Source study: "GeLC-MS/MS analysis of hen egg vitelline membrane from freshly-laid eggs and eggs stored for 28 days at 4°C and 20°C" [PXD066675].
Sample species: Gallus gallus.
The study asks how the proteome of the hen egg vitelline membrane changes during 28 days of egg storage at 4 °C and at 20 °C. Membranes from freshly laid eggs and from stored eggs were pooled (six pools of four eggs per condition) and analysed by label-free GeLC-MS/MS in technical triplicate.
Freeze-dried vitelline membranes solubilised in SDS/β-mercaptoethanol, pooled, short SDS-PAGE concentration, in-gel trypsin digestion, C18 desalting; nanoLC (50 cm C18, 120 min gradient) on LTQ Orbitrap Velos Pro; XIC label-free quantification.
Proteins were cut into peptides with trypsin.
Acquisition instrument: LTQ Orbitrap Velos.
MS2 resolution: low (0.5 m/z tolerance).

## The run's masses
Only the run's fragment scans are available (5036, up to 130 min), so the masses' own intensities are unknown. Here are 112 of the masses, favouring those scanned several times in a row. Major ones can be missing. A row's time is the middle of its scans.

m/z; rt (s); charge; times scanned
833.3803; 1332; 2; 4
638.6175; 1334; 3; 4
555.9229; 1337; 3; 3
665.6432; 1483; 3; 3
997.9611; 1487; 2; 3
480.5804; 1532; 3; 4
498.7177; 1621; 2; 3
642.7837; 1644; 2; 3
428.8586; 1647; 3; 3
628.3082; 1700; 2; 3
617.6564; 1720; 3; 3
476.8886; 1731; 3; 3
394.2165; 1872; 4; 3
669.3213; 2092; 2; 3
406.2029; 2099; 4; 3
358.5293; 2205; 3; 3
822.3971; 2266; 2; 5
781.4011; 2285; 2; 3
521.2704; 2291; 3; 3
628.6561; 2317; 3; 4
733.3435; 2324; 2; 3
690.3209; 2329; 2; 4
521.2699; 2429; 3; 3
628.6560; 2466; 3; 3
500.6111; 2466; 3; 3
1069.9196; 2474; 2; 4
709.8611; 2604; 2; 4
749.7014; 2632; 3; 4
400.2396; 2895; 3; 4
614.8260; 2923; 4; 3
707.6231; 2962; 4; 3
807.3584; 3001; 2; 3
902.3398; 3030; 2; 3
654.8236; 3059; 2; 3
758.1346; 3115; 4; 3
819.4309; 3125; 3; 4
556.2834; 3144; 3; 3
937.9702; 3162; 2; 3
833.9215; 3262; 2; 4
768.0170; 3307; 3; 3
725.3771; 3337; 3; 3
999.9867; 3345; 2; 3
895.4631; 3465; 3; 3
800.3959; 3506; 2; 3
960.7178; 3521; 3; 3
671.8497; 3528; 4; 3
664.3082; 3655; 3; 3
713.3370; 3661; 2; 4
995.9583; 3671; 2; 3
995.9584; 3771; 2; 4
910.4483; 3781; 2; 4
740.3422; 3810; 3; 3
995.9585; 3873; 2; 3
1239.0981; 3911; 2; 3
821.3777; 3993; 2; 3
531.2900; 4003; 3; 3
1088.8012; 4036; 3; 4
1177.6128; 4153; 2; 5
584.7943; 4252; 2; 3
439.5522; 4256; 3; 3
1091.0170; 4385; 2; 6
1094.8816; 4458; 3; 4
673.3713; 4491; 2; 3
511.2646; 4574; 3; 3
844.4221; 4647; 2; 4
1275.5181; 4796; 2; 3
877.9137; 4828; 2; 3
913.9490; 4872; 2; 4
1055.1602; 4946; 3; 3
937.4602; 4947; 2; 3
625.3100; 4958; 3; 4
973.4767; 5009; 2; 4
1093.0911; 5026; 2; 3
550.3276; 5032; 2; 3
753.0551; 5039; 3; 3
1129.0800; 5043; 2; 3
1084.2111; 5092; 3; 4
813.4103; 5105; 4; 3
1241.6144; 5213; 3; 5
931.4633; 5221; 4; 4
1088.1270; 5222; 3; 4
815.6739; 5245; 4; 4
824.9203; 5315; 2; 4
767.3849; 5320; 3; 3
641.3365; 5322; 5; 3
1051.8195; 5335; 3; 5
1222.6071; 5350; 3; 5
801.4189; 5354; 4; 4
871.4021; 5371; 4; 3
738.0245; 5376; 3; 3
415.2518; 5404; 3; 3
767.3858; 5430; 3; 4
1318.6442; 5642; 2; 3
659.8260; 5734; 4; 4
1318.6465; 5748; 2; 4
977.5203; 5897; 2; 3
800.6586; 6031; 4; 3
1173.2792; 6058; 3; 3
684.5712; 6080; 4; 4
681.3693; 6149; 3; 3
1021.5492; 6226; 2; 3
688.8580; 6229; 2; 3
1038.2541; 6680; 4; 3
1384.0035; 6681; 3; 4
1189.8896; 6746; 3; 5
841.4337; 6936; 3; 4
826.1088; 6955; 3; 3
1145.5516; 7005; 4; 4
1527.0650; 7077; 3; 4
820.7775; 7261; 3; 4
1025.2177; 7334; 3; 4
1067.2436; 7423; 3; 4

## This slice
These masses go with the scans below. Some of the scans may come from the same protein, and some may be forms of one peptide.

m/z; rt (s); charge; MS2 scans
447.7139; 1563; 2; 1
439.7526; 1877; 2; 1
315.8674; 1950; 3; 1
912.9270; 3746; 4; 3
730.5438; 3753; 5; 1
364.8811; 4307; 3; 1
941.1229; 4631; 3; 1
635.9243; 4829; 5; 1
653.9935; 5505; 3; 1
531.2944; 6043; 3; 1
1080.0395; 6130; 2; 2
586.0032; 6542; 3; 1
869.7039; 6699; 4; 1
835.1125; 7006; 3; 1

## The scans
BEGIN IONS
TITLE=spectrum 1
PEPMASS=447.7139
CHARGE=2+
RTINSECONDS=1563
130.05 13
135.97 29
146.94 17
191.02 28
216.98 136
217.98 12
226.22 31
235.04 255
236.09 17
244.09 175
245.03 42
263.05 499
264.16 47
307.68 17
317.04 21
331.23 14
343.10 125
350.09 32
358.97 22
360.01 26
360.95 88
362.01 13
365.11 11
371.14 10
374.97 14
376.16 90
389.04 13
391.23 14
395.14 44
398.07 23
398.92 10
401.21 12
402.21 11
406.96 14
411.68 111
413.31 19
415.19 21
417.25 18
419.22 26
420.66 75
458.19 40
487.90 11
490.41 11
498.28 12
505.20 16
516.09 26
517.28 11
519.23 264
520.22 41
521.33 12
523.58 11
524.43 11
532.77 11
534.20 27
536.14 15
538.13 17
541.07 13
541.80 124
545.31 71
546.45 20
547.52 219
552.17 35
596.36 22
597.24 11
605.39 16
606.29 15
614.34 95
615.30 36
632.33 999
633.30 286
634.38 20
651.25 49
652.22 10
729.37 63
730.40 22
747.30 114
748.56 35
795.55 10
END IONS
Peptide call: FDSSDVPK, almost certain
Assignments:
m/z 632.33: y6
m/z 263.05: b2
m/z 633.30: y6 13C
m/z 235.04: a2
m/z 244.09: y2
m/z 343.10: y3
m/z 747.30: y7
m/z 614.34: y6-H2O
m/z 545.31: y5
m/z 729.37: y7-H2O
m/z 651.25: b6
m/z 458.19: y4
m/z 552.17: b5
m/z 350.09: b3
m/z 534.20: b5-H2O
m/z 419.22: b4-H2O
m/z 730.40: y7-H2O 13C
m/z 546.45: y5 13C
m/z 652.22: b6 13C

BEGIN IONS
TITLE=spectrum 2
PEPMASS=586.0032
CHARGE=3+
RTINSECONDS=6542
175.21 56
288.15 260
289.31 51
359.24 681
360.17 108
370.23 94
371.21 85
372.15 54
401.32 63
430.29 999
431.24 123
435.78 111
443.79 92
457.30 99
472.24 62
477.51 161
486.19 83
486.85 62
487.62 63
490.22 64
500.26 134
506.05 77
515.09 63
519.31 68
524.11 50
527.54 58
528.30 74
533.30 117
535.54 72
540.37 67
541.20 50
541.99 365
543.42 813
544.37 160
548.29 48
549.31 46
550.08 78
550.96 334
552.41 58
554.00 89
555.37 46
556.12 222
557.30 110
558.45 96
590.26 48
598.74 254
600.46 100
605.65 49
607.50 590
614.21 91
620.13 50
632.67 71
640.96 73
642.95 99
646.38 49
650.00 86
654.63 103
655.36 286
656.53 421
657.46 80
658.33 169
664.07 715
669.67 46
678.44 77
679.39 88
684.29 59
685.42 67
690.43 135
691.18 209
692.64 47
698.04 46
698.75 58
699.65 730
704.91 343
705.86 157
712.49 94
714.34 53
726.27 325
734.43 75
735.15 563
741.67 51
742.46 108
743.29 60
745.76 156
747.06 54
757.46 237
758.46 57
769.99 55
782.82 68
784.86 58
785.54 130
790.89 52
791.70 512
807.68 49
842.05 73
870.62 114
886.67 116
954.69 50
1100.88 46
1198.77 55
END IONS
Peptide call: KQENSAVITELLAALR, almost certain
Assignments:
m/z 430.29: y4
m/z 543.42: y5
m/z 699.65: b13++
m/z 664.07: b12++
m/z 359.24: y3
m/z 607.50: b11++
m/z 735.15: b14++
m/z 791.70: b15++
m/z 656.53: y6
m/z 541.99: b10-H2O++
m/z 550.96: b10++
m/z 655.36: b12-NH3++ or b12-H2O++
m/z 288.15: y2
m/z 757.46: b7
m/z 658.33: b6
m/z 477.51: b9-H2O++
m/z 544.37: y5 13C
m/z 690.43: b13-H2O++
m/z 500.26: b4
m/z 785.54: y7
m/z 431.24: y4 13C
m/z 886.67: y8
m/z 870.62: b8
m/z 435.78: b8++
m/z 360.17: y3 13C
m/z 443.79: y8++
m/z 486.19: b9++
m/z 657.46: y6 13C
m/z 550.08: y10++
m/z 472.24: a4
m/z 758.46: b7 13C
m/z 175.21: y1

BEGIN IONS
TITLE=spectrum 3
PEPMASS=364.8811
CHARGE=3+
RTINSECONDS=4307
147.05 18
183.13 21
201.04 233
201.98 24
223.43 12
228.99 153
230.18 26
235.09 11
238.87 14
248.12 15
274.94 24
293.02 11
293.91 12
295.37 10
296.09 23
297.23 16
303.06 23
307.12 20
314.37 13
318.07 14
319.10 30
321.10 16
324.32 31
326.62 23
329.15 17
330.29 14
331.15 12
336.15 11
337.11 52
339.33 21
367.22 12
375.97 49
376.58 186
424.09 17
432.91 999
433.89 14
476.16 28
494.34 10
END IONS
Peptide call: DLLFKDLTK, almost certain
Assignments:
m/z 432.91: y7++
m/z 201.04: a2
m/z 376.58: y6++
m/z 228.99: b2
m/z 476.16: y4

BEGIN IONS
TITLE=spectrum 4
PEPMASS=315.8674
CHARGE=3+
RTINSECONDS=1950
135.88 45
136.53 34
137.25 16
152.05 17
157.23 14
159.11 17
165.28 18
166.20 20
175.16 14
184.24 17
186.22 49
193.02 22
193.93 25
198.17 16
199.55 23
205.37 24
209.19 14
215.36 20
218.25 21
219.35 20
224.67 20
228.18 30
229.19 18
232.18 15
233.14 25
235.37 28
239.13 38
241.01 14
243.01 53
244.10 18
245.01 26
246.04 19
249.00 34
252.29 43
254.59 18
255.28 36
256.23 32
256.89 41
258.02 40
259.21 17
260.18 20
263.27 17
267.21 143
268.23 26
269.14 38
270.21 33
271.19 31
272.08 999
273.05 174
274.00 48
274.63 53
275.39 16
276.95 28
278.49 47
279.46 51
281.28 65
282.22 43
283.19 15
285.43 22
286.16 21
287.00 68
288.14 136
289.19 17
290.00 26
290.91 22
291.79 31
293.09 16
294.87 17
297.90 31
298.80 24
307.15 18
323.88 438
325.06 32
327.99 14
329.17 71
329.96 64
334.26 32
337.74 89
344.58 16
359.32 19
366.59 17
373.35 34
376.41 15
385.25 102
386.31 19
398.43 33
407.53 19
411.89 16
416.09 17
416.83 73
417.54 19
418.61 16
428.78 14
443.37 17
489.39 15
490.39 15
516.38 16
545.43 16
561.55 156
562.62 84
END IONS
Peptide call: IK[+57.0215]VYLPR, more likely than not or [+57.0215]-IKVYLPR, less likely
The doubt is over which residue is modified.
Assignments (first sequence):
m/z 272.08: y2
m/z 323.88: y5++
m/z 561.55: b4
m/z 385.25: y3
m/z 337.74: b5++
m/z 386.31: y3 13C

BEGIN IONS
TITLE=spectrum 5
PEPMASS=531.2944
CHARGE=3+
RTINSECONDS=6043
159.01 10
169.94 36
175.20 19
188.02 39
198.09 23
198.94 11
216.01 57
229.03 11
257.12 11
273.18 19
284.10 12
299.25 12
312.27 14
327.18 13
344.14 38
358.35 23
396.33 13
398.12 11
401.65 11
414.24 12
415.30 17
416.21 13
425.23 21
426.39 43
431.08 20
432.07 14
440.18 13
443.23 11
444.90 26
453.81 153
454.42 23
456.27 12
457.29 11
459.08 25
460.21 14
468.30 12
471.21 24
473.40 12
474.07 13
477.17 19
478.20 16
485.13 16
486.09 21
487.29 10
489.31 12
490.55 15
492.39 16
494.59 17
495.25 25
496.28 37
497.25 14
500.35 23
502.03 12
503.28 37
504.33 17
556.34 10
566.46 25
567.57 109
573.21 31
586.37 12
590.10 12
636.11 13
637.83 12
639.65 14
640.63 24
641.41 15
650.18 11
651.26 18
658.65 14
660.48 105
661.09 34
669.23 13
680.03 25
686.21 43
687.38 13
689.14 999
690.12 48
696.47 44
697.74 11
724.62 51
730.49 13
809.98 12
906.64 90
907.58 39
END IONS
Peptide call: [+57.0215]-SAGWNIPIGTLLHR, about even or [+57.0215]-SAGWNIPIGTLIHR, about even
These differ only by I and L, which have the same mass.
Assignments (first sequence):
m/z 689.14: y12++
m/z 453.81: y8++
m/z 567.57: y10++
m/z 660.48: y11++
m/z 906.64: y8
m/z 216.01: b2
m/z 724.62: y13++
m/z 696.47: y6
m/z 686.21: b6
m/z 188.02: a2
m/z 907.58: y8 13C
m/z 573.21: b5
m/z 459.08: b4
m/z 198.09: b2-H2O
m/z 425.23: y3
m/z 687.38: b6 13C

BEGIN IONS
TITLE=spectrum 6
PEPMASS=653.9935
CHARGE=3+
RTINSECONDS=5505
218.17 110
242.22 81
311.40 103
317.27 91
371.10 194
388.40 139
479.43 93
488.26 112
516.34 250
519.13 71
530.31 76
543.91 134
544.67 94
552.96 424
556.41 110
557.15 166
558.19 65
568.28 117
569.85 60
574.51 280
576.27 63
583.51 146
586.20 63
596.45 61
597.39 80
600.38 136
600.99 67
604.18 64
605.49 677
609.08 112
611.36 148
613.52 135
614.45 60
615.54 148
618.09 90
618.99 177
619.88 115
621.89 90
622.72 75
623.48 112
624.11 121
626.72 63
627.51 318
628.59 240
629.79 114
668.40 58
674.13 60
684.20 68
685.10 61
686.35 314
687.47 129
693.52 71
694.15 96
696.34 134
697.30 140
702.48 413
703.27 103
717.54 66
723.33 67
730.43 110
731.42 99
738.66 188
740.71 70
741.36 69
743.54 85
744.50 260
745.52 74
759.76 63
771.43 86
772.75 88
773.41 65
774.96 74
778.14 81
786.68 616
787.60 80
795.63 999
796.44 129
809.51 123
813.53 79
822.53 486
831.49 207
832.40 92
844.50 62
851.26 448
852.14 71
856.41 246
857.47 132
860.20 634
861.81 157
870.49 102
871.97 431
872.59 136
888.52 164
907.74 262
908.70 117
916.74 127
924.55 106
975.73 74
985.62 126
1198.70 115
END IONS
Peptide call: GAIEWEGIESGSVEQAVAK, almost certain
Assignments:
m/z 795.63: y15++
m/z 860.20: y16++
m/z 786.68: b15++ or y15-H2O++
m/z 822.53: b16++
m/z 871.97: b17++
m/z 552.96: y11++
m/z 702.48: y14++
m/z 686.35: b6
m/z 907.74: b18++ or y17-H2O++
m/z 744.50: y7
m/z 516.34: y5
m/z 856.41: b8
m/z 831.49: y8
m/z 888.52: y9
m/z 388.40: y4
m/z 857.47: b8 13C
m/z 687.47: b6 13C
m/z 916.74: y17++
m/z 488.26: y10++
m/z 218.17: y2
m/z 556.41: b11-H2O++
m/z 832.40: y8 13C
m/z 317.27: y3
m/z 242.22: b3
m/z 745.52: y7 13C
m/z 693.52: y14-H2O++
m/z 668.40: b6-H2O

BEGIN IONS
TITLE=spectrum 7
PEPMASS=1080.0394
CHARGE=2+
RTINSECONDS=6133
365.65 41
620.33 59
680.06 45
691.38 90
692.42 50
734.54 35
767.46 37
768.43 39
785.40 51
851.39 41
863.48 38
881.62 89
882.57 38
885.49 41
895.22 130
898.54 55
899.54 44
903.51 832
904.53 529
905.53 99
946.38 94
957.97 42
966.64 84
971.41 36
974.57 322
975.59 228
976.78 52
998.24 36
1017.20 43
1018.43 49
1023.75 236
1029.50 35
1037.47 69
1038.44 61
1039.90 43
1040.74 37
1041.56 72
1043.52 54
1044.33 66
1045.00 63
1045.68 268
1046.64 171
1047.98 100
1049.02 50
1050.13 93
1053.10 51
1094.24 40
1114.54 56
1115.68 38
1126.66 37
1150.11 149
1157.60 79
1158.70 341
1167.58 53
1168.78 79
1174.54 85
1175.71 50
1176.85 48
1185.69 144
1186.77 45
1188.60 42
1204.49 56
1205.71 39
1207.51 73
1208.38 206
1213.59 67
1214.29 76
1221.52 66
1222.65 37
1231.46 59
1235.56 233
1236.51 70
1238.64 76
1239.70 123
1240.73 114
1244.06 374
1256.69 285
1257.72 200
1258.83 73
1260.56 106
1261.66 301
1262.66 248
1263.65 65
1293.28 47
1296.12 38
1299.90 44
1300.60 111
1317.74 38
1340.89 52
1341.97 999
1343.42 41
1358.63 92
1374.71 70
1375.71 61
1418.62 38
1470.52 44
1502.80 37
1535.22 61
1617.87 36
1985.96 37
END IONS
Peptide call: IDLSNNQISEAAPDAFQGLR, almost certain
Assignments:
m/z 903.51: y8
m/z 904.53: y8 13C
m/z 974.57: y9
m/z 1261.66: y12
m/z 1256.69: b12
m/z 1045.68: y10
m/z 1262.66: y12 13C
m/z 1023.75: y19++
m/z 975.59: y9 13C
m/z 1257.72: b12 13C
m/z 1046.64: y10 13C
m/z 1185.69: b11
m/z 1239.70: b12-NH3
m/z 1240.73: b12-NH3 13C
m/z 691.38: y6
m/z 881.62: b8-NH3
m/z 1174.54: y11
m/z 1238.64: b12-H2O
m/z 1374.71: y13
m/z 1375.71: y13 13C
m/z 620.33: y5
m/z 1114.54: b10
m/z 898.54: b8
m/z 1167.58: b11-H2O
m/z 785.40: b7
m/z 692.42: y6 13C
m/z 1175.71: y11 13C
m/z 1186.77: b11 13C
m/z 885.49: y8-H2O
m/z 768.43: b7-NH3
m/z 1115.68: b10 13C
m/z 882.57: b8-NH3 13C
m/z 1502.80: y14
m/z 767.46: b7-H2O

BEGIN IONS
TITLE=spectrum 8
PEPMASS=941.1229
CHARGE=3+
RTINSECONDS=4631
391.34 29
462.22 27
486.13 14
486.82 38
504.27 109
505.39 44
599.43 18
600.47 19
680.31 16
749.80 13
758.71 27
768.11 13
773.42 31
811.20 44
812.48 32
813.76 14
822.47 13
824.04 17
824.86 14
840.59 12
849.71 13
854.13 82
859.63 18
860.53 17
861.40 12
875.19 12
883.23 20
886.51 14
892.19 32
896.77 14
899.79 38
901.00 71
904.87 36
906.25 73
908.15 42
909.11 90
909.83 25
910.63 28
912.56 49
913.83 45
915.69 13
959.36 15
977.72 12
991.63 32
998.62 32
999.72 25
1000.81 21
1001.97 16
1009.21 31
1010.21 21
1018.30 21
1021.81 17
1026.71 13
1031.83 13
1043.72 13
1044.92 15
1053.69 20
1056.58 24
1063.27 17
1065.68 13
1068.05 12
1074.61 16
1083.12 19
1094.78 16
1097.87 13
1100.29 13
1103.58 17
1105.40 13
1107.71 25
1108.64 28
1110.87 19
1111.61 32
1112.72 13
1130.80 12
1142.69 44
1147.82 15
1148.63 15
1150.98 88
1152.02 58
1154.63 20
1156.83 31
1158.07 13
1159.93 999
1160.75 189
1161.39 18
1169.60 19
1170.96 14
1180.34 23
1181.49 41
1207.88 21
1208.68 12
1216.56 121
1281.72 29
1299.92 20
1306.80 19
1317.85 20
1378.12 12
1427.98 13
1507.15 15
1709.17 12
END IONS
Peptide call: FDKLPGFGDSIEAQC[+57.0215]GTSVNVHSSLR, almost certain
Assignments:
m/z 1159.93: y22++
m/z 1216.56: y23++
m/z 504.27: b4
m/z 1150.98: y22-H2O++ or y22-NH3++
m/z 854.13: y24+++
m/z 912.56: b17++
m/z 505.39: b4 13C
m/z 812.48: y7
m/z 998.62: y9
m/z 1009.21: y19++
m/z 1156.83: y11
m/z 391.34: b3
m/z 758.71: y14++
m/z 462.22: y4
m/z 999.72: y9 13C
m/z 1053.69: b20-H2O++

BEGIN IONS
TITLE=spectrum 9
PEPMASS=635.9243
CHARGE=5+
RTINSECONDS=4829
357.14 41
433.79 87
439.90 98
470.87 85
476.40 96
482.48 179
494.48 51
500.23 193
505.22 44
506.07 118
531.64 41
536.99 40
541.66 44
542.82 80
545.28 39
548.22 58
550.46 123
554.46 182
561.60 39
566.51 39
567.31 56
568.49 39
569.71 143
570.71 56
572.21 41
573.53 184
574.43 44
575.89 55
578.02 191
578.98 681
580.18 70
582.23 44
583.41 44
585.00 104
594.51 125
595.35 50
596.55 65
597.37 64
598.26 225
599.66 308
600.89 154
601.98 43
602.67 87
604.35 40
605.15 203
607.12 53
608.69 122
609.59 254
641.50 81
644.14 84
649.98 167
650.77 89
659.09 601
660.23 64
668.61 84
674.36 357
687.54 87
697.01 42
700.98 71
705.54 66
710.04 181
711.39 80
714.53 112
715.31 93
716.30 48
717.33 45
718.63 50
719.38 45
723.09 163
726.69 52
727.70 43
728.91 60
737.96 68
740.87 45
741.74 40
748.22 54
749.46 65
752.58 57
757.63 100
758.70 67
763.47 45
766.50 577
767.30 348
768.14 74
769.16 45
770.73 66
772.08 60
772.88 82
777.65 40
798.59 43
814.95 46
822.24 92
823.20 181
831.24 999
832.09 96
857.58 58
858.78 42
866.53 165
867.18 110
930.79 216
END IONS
Peptide call: VVRFDKLPGFGDSIEAQC[+57.0215]GTSVNVHSSLR, highly likely
Assignments:
m/z 831.24: b15++
m/z 578.98: y11++
m/z 659.09: y12++
m/z 766.50: b14++
m/z 674.36: b18+++
m/z 930.79: b17++
m/z 710.04: b13++
m/z 823.20: y15++
m/z 866.53: b16++
m/z 723.09: y13++
m/z 550.46: y10++

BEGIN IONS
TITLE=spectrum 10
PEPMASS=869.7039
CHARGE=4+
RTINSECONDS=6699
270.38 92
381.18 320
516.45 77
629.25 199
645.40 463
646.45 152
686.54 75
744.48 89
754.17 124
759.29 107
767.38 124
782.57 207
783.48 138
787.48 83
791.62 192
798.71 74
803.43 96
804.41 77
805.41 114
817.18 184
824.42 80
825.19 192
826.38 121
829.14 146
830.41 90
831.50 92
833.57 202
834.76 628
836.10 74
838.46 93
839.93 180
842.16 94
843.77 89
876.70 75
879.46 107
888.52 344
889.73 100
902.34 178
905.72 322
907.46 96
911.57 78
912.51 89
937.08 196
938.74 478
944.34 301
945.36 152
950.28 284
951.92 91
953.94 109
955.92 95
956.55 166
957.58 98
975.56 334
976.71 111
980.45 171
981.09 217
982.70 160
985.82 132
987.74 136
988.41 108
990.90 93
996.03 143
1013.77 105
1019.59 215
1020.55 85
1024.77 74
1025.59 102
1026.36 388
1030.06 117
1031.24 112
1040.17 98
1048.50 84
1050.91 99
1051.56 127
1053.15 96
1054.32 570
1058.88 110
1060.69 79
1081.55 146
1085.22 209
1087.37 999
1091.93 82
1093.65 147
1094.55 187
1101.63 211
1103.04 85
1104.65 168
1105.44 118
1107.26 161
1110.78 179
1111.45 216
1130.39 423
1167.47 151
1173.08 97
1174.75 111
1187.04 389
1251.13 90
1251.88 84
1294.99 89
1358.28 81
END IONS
Peptide call: SAGWNIPIGTLLHRGAIEWEGIESGSVEQAVAK, about even or SAGWNIPIGTLIHRGAIEWEGIESGSVEQAVAK, about even
These differ only by I and L, which have the same mass.
Assignments (first sequence):
m/z 834.76: b23+++
m/z 1054.32: b30+++
m/z 645.40: y6
m/z 1130.39: b21++ or y32+++
m/z 1187.04: b22++
m/z 888.52: y9
m/z 975.56: y10
m/z 944.34: b18++
m/z 1101.63: b20++
m/z 629.25: b6
m/z 1110.78: b11 or b32+++
m/z 980.45: y19++ or b10-NH3
m/z 1104.65: y11
m/z 646.45: y6 13C
m/z 987.74: y28+++ or b28+++
m/z 976.71: y10 13C
m/z 1058.88: y20++
m/z 879.46: b17++ or b9-NH3
m/z 831.50: y8
m/z 951.92: y18++
m/z 1251.13: b23++
m/z 1294.99: b24++
m/z 744.48: y7
m/z 787.48: b15++

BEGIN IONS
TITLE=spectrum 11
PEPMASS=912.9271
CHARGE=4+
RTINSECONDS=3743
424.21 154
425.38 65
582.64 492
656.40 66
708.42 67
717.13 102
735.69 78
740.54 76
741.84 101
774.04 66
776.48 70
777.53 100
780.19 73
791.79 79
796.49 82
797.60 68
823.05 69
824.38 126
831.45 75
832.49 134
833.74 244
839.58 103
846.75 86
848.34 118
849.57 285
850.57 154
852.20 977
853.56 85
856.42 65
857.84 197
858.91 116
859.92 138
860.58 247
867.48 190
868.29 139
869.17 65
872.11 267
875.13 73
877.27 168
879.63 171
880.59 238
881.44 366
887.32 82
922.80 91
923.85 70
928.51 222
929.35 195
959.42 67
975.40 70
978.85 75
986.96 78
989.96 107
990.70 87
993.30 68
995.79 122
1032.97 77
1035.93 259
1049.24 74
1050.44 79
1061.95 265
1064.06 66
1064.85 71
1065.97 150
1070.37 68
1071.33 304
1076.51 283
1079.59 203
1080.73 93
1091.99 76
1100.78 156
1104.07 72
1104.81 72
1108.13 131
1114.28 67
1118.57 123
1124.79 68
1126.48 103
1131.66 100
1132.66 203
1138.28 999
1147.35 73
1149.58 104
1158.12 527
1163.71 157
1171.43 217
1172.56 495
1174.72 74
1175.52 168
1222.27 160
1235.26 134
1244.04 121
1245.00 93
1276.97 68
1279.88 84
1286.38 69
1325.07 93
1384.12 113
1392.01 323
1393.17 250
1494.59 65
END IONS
Peptide call: HTTVNENAPDQKDEYELLC[+57.0215]LDGSRQPVDNYK, almost certain
Assignments:
m/z 582.64: y10++
m/z 1392.01: y23++ or y12
m/z 849.57: b8-H2O
m/z 872.11: b15++
m/z 1035.93: y17++
m/z 1171.43: y30+++
m/z 1079.59: b10
m/z 857.84: y21+++
m/z 867.48: b8
m/z 1163.71: y10
m/z 424.21: y3
m/z 850.57: b8-H2O 13C
m/z 1244.04: b21++
m/z 1080.73: b10 13C
m/z 796.49: b7
m/z 776.48: y13++
m/z 993.30: b17++

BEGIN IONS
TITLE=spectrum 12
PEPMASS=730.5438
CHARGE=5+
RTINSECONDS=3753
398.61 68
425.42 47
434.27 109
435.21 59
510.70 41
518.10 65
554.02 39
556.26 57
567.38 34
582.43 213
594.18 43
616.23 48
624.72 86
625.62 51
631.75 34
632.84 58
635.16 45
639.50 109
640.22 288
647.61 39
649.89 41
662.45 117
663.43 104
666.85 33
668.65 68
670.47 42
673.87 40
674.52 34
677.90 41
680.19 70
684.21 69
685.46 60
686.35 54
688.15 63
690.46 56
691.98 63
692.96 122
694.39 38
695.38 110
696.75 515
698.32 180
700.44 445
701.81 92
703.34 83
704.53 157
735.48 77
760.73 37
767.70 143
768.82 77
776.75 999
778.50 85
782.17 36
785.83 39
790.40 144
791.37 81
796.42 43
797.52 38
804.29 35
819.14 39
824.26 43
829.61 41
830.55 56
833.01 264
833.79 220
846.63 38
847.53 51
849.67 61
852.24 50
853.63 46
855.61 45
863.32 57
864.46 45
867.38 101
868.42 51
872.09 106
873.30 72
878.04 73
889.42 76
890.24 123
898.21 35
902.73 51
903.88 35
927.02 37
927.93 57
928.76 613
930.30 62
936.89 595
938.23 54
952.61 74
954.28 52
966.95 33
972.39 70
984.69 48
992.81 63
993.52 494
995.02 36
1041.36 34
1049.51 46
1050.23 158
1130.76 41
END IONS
The same neutral mass as scan 11, at another charge and at about the same time. Recurring here: that scan's b7, b8, b15++, y10++ and y13++.
Peptide call: HTTVNENAPDQKDEYELLC[+57.0215]LDGSRQPVDNYK, almost certain
Assignments:
m/z 776.75: y13++
m/z 936.89: b16++
m/z 696.75: y12++
m/z 700.44: b18+++
m/z 833.01: y14++
m/z 582.43: y10++
m/z 790.40: b14++
m/z 662.45: b17+++
m/z 434.27: b8++
m/z 872.09: b15++
m/z 867.38: b8
m/z 624.72: b16+++
m/z 778.50: b7-H2O
m/z 735.48: y6
m/z 868.42: b8 13C
m/z 796.42: b7

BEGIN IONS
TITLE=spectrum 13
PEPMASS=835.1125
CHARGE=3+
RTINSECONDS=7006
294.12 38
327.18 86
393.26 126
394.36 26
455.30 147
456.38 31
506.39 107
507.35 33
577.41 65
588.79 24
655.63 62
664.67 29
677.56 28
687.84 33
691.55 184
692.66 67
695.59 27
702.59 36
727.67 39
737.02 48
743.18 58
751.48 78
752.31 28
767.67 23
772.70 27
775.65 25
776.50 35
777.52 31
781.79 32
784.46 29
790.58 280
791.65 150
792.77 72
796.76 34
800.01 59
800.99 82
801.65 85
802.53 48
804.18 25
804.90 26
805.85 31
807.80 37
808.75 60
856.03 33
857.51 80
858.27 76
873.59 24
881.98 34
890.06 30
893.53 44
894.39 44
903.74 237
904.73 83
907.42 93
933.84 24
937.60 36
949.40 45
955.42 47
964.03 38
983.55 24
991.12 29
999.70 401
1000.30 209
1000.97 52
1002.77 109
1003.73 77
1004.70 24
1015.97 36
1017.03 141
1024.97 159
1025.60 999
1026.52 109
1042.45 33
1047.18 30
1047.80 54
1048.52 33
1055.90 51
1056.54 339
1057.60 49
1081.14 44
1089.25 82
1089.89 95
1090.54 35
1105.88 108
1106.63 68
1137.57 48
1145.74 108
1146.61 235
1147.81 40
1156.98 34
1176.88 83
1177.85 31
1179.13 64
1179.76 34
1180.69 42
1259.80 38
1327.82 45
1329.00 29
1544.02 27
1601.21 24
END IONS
Peptide call: NVRQPSSVDSQTAMVLVNAIVFK, almost certain
Assignments:
m/z 999.70: b19++
m/z 1056.54: b20++
m/z 790.58: y7
m/z 903.74: y8
m/z 691.55: y6
m/z 791.65: y7 13C
m/z 393.26: y3
m/z 1002.77: y9
m/z 1105.88: b21++
m/z 1145.74: y21++
m/z 506.39: y4
m/z 907.42: b17++
m/z 904.73: y8 13C
m/z 800.99: b15++
m/z 857.51: b16++
m/z 692.66: y6 13C
m/z 1180.69: b11-H2O
m/z 507.35: y4 13C
m/z 394.36: y3 13C
m/z 983.55: b9

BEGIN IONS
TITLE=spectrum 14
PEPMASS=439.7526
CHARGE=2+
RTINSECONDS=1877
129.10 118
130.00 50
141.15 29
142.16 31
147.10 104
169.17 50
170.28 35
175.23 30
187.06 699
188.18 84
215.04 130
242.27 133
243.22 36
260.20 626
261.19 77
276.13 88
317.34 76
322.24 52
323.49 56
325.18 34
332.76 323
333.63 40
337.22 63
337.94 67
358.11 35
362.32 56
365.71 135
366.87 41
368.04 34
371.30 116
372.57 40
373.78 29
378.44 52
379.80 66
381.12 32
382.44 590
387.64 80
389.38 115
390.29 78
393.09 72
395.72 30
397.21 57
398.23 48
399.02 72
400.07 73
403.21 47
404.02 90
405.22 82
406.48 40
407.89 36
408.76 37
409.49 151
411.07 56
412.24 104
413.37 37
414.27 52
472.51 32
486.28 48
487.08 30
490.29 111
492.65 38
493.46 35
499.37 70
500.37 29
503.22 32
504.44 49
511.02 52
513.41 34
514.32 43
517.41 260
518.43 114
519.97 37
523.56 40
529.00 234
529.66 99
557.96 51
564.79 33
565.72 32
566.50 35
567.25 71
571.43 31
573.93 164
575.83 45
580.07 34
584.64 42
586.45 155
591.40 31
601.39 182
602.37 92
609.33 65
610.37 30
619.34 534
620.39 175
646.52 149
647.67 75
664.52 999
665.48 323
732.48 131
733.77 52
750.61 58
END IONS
Peptide call: DVFKELK, almost certain
Assignments:
m/z 664.52: y5
m/z 187.06: a2
m/z 260.20: y2
m/z 382.44: y6++
m/z 619.34: b5
m/z 665.48: y5 13C
m/z 332.76: y5++
m/z 517.41: y4
m/z 601.39: b5-H2O
m/z 620.39: b5 13C
m/z 242.27: y2-H2O
m/z 732.48: b6
m/z 215.04: b2
m/z 129.10: y1-H2O
m/z 371.30: y3-H2O
m/z 389.38: y3
m/z 518.43: y4 13C
m/z 490.29: b4
m/z 147.10: y1
m/z 602.37: b5-H2O 13C
m/z 499.37: y4-H2O

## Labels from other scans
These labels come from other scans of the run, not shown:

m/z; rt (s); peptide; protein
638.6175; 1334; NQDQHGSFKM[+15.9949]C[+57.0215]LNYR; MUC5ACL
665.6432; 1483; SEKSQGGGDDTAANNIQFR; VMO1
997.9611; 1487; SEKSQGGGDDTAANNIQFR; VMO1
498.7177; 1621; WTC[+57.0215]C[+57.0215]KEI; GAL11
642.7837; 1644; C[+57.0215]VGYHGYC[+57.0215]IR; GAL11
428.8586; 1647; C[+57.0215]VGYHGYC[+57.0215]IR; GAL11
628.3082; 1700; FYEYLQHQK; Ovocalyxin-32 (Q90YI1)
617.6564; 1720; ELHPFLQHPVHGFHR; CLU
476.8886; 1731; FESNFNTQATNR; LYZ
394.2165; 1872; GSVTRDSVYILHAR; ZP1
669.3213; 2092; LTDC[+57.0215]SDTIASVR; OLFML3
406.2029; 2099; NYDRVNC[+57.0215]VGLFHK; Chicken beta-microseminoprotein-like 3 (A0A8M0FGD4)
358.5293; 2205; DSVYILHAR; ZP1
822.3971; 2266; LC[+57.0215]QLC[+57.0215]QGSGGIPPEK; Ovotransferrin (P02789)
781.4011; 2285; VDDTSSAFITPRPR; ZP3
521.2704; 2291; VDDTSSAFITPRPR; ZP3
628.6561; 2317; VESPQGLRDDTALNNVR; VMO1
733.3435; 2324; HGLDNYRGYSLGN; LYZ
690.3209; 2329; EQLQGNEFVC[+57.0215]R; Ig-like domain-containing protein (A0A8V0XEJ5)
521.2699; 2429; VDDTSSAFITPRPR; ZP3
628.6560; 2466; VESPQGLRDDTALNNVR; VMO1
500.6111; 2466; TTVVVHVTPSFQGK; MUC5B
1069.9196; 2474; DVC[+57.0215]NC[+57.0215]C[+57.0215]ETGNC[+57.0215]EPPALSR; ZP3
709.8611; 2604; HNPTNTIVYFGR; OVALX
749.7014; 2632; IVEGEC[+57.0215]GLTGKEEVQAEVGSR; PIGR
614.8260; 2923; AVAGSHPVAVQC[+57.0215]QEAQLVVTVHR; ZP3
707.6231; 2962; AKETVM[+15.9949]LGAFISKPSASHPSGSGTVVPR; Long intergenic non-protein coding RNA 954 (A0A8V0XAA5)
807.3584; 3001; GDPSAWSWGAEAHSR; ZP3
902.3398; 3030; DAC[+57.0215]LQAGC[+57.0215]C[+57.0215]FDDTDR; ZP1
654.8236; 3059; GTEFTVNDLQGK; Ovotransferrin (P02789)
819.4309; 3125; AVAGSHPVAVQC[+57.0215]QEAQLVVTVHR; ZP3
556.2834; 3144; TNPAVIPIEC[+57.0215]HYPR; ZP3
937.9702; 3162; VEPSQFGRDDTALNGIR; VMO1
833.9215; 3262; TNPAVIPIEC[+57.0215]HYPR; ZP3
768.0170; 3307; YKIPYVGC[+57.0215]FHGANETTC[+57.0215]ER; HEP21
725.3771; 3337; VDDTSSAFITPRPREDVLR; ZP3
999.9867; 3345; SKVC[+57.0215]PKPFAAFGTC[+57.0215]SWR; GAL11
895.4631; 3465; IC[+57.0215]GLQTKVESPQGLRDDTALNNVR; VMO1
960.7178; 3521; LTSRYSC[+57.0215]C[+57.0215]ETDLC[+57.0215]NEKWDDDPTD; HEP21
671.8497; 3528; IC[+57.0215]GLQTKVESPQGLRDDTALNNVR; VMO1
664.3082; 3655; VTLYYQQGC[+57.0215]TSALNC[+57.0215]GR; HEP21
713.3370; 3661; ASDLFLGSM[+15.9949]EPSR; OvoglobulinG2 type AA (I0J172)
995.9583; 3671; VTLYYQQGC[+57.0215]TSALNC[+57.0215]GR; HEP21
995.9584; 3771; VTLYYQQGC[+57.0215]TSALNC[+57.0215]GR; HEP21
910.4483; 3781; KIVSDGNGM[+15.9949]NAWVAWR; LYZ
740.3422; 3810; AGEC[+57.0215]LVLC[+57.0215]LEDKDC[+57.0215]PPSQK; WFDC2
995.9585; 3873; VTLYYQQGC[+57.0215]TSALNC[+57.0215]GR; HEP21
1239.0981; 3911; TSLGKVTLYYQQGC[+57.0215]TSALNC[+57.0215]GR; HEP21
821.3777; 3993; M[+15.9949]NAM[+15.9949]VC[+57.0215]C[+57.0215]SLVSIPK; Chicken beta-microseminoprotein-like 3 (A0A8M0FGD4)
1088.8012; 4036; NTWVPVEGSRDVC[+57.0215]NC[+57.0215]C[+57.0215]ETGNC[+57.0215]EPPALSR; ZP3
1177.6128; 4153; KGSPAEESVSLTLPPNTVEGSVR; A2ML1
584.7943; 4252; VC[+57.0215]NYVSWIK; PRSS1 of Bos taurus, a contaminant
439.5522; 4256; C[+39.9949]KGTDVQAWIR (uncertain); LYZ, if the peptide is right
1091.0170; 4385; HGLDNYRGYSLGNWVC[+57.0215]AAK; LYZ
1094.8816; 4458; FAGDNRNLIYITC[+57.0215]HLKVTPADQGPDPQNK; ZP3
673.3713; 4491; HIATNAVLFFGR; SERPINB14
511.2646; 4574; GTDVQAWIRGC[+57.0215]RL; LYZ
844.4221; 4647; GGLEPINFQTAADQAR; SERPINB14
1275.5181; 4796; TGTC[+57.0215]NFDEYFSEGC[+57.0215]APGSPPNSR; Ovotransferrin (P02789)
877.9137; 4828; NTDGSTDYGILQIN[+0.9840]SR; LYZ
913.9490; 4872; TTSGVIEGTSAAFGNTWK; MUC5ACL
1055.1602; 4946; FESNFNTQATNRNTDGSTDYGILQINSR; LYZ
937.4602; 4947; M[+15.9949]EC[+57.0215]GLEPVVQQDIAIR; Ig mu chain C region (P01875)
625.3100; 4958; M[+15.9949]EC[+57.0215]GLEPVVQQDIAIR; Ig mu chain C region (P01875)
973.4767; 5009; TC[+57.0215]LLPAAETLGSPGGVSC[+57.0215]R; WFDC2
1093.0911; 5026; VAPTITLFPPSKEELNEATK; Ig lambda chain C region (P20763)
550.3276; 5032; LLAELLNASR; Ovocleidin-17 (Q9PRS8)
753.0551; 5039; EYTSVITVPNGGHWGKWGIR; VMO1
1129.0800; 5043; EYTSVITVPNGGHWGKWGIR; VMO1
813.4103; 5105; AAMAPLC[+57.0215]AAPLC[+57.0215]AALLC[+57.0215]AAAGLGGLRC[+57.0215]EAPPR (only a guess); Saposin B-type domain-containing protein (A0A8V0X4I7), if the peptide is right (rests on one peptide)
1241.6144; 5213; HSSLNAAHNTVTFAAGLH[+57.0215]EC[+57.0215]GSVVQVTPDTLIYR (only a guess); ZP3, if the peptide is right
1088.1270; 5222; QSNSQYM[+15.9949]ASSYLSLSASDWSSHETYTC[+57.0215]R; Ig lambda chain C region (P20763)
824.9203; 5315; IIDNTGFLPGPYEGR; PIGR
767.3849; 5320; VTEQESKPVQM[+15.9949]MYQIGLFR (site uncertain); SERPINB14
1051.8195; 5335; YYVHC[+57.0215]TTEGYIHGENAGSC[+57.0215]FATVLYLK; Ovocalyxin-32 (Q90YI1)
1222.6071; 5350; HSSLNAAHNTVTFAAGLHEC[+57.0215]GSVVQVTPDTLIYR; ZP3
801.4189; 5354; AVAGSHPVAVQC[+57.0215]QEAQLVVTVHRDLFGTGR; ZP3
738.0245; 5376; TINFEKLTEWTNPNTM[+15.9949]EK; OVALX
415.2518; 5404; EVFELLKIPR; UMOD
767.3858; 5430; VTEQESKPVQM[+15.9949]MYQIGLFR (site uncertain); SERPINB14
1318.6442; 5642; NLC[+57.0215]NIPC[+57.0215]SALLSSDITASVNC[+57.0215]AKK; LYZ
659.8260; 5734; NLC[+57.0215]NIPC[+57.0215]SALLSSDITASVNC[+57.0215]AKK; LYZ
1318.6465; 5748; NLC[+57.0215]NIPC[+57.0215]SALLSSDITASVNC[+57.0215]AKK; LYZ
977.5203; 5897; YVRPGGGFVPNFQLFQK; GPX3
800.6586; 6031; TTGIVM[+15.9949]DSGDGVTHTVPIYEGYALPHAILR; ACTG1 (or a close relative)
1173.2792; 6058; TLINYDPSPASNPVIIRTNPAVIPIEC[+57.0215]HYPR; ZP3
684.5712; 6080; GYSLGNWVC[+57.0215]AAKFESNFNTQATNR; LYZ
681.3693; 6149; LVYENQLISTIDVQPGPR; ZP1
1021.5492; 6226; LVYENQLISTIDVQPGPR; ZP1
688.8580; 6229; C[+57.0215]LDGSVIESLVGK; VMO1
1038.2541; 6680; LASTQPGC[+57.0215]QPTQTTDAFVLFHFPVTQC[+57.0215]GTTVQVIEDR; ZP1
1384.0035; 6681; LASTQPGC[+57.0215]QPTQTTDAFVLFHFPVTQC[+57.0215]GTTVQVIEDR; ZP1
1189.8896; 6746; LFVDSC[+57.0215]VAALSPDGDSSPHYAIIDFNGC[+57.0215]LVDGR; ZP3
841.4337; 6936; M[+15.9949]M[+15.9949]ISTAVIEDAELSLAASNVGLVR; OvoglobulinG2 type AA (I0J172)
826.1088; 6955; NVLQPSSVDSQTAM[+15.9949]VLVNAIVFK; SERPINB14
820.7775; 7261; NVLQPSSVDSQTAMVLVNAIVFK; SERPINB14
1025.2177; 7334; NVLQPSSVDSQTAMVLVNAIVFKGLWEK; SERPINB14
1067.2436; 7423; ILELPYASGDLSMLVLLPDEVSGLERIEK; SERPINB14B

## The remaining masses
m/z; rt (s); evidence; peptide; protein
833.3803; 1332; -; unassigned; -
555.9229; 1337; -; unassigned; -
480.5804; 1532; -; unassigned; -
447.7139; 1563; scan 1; FDSSDVPK; Retinoic acid receptor responder protein 2 (A0A0K0PUH6)
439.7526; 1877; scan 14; DVFKELK; SERPINB14
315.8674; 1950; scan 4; IK[+57.0215]VYLPR (site uncertain); SERPINB14
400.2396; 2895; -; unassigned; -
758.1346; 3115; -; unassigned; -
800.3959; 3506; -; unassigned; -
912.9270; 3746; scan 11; HTTVNENAPDQKDEYELLC[+57.0215]LDGSRQPVDNYK; Ovotransferrin (P02789)
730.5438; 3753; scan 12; HTTVNENAPDQKDEYELLC[+57.0215]LDGSRQPVDNYK; Ovotransferrin (P02789)
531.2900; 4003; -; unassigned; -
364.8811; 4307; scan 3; DLLFKDLTK; Ovotransferrin (P02789)
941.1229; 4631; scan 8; FDKLPGFGDSIEAQC[+57.0215]GTSVNVHSSLR; SERPINB14
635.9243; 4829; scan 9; VVRFDKLPGFGDSIEAQC[+57.0215]GTSVNVHSSLR; SERPINB14
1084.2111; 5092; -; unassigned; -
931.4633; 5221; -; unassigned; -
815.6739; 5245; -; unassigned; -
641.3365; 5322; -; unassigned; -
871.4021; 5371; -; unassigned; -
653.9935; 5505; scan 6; GAIEWEGIESGSVEQAVAK; Ovotransferrin (P02789)
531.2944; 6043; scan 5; [+57.0215]-SAGWNIPIGTLLHR (I or L uncertain); Ovotransferrin (P02789)
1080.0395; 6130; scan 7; IDLSNNQISEAAPDAFQGLR; SLIT2
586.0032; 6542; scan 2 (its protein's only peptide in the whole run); KQENSAVITELLAALR; TNFRSF6B (rests on one peptide)
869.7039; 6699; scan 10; SAGWNIPIGTLLHRGAIEWEGIESGSVEQAVAK (I or L uncertain); Ovotransferrin (P02789)
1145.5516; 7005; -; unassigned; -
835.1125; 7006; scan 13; NVRQPSSVDSQTAMVLVNAIVFK; a variant or close relative of SERPINB14
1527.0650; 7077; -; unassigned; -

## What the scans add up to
- Scans 3, 5, 6, 10, 11 and 12: 5 peptides of Ovotransferrin (P02789). These scans cover residues 141-173, 229-259 and 653-661 of its 705 residues.
- Scans 4, 8, 9, 13 and 14: 5 peptides of Ovalbumin (SERPINB14, P01012) or of its close relatives.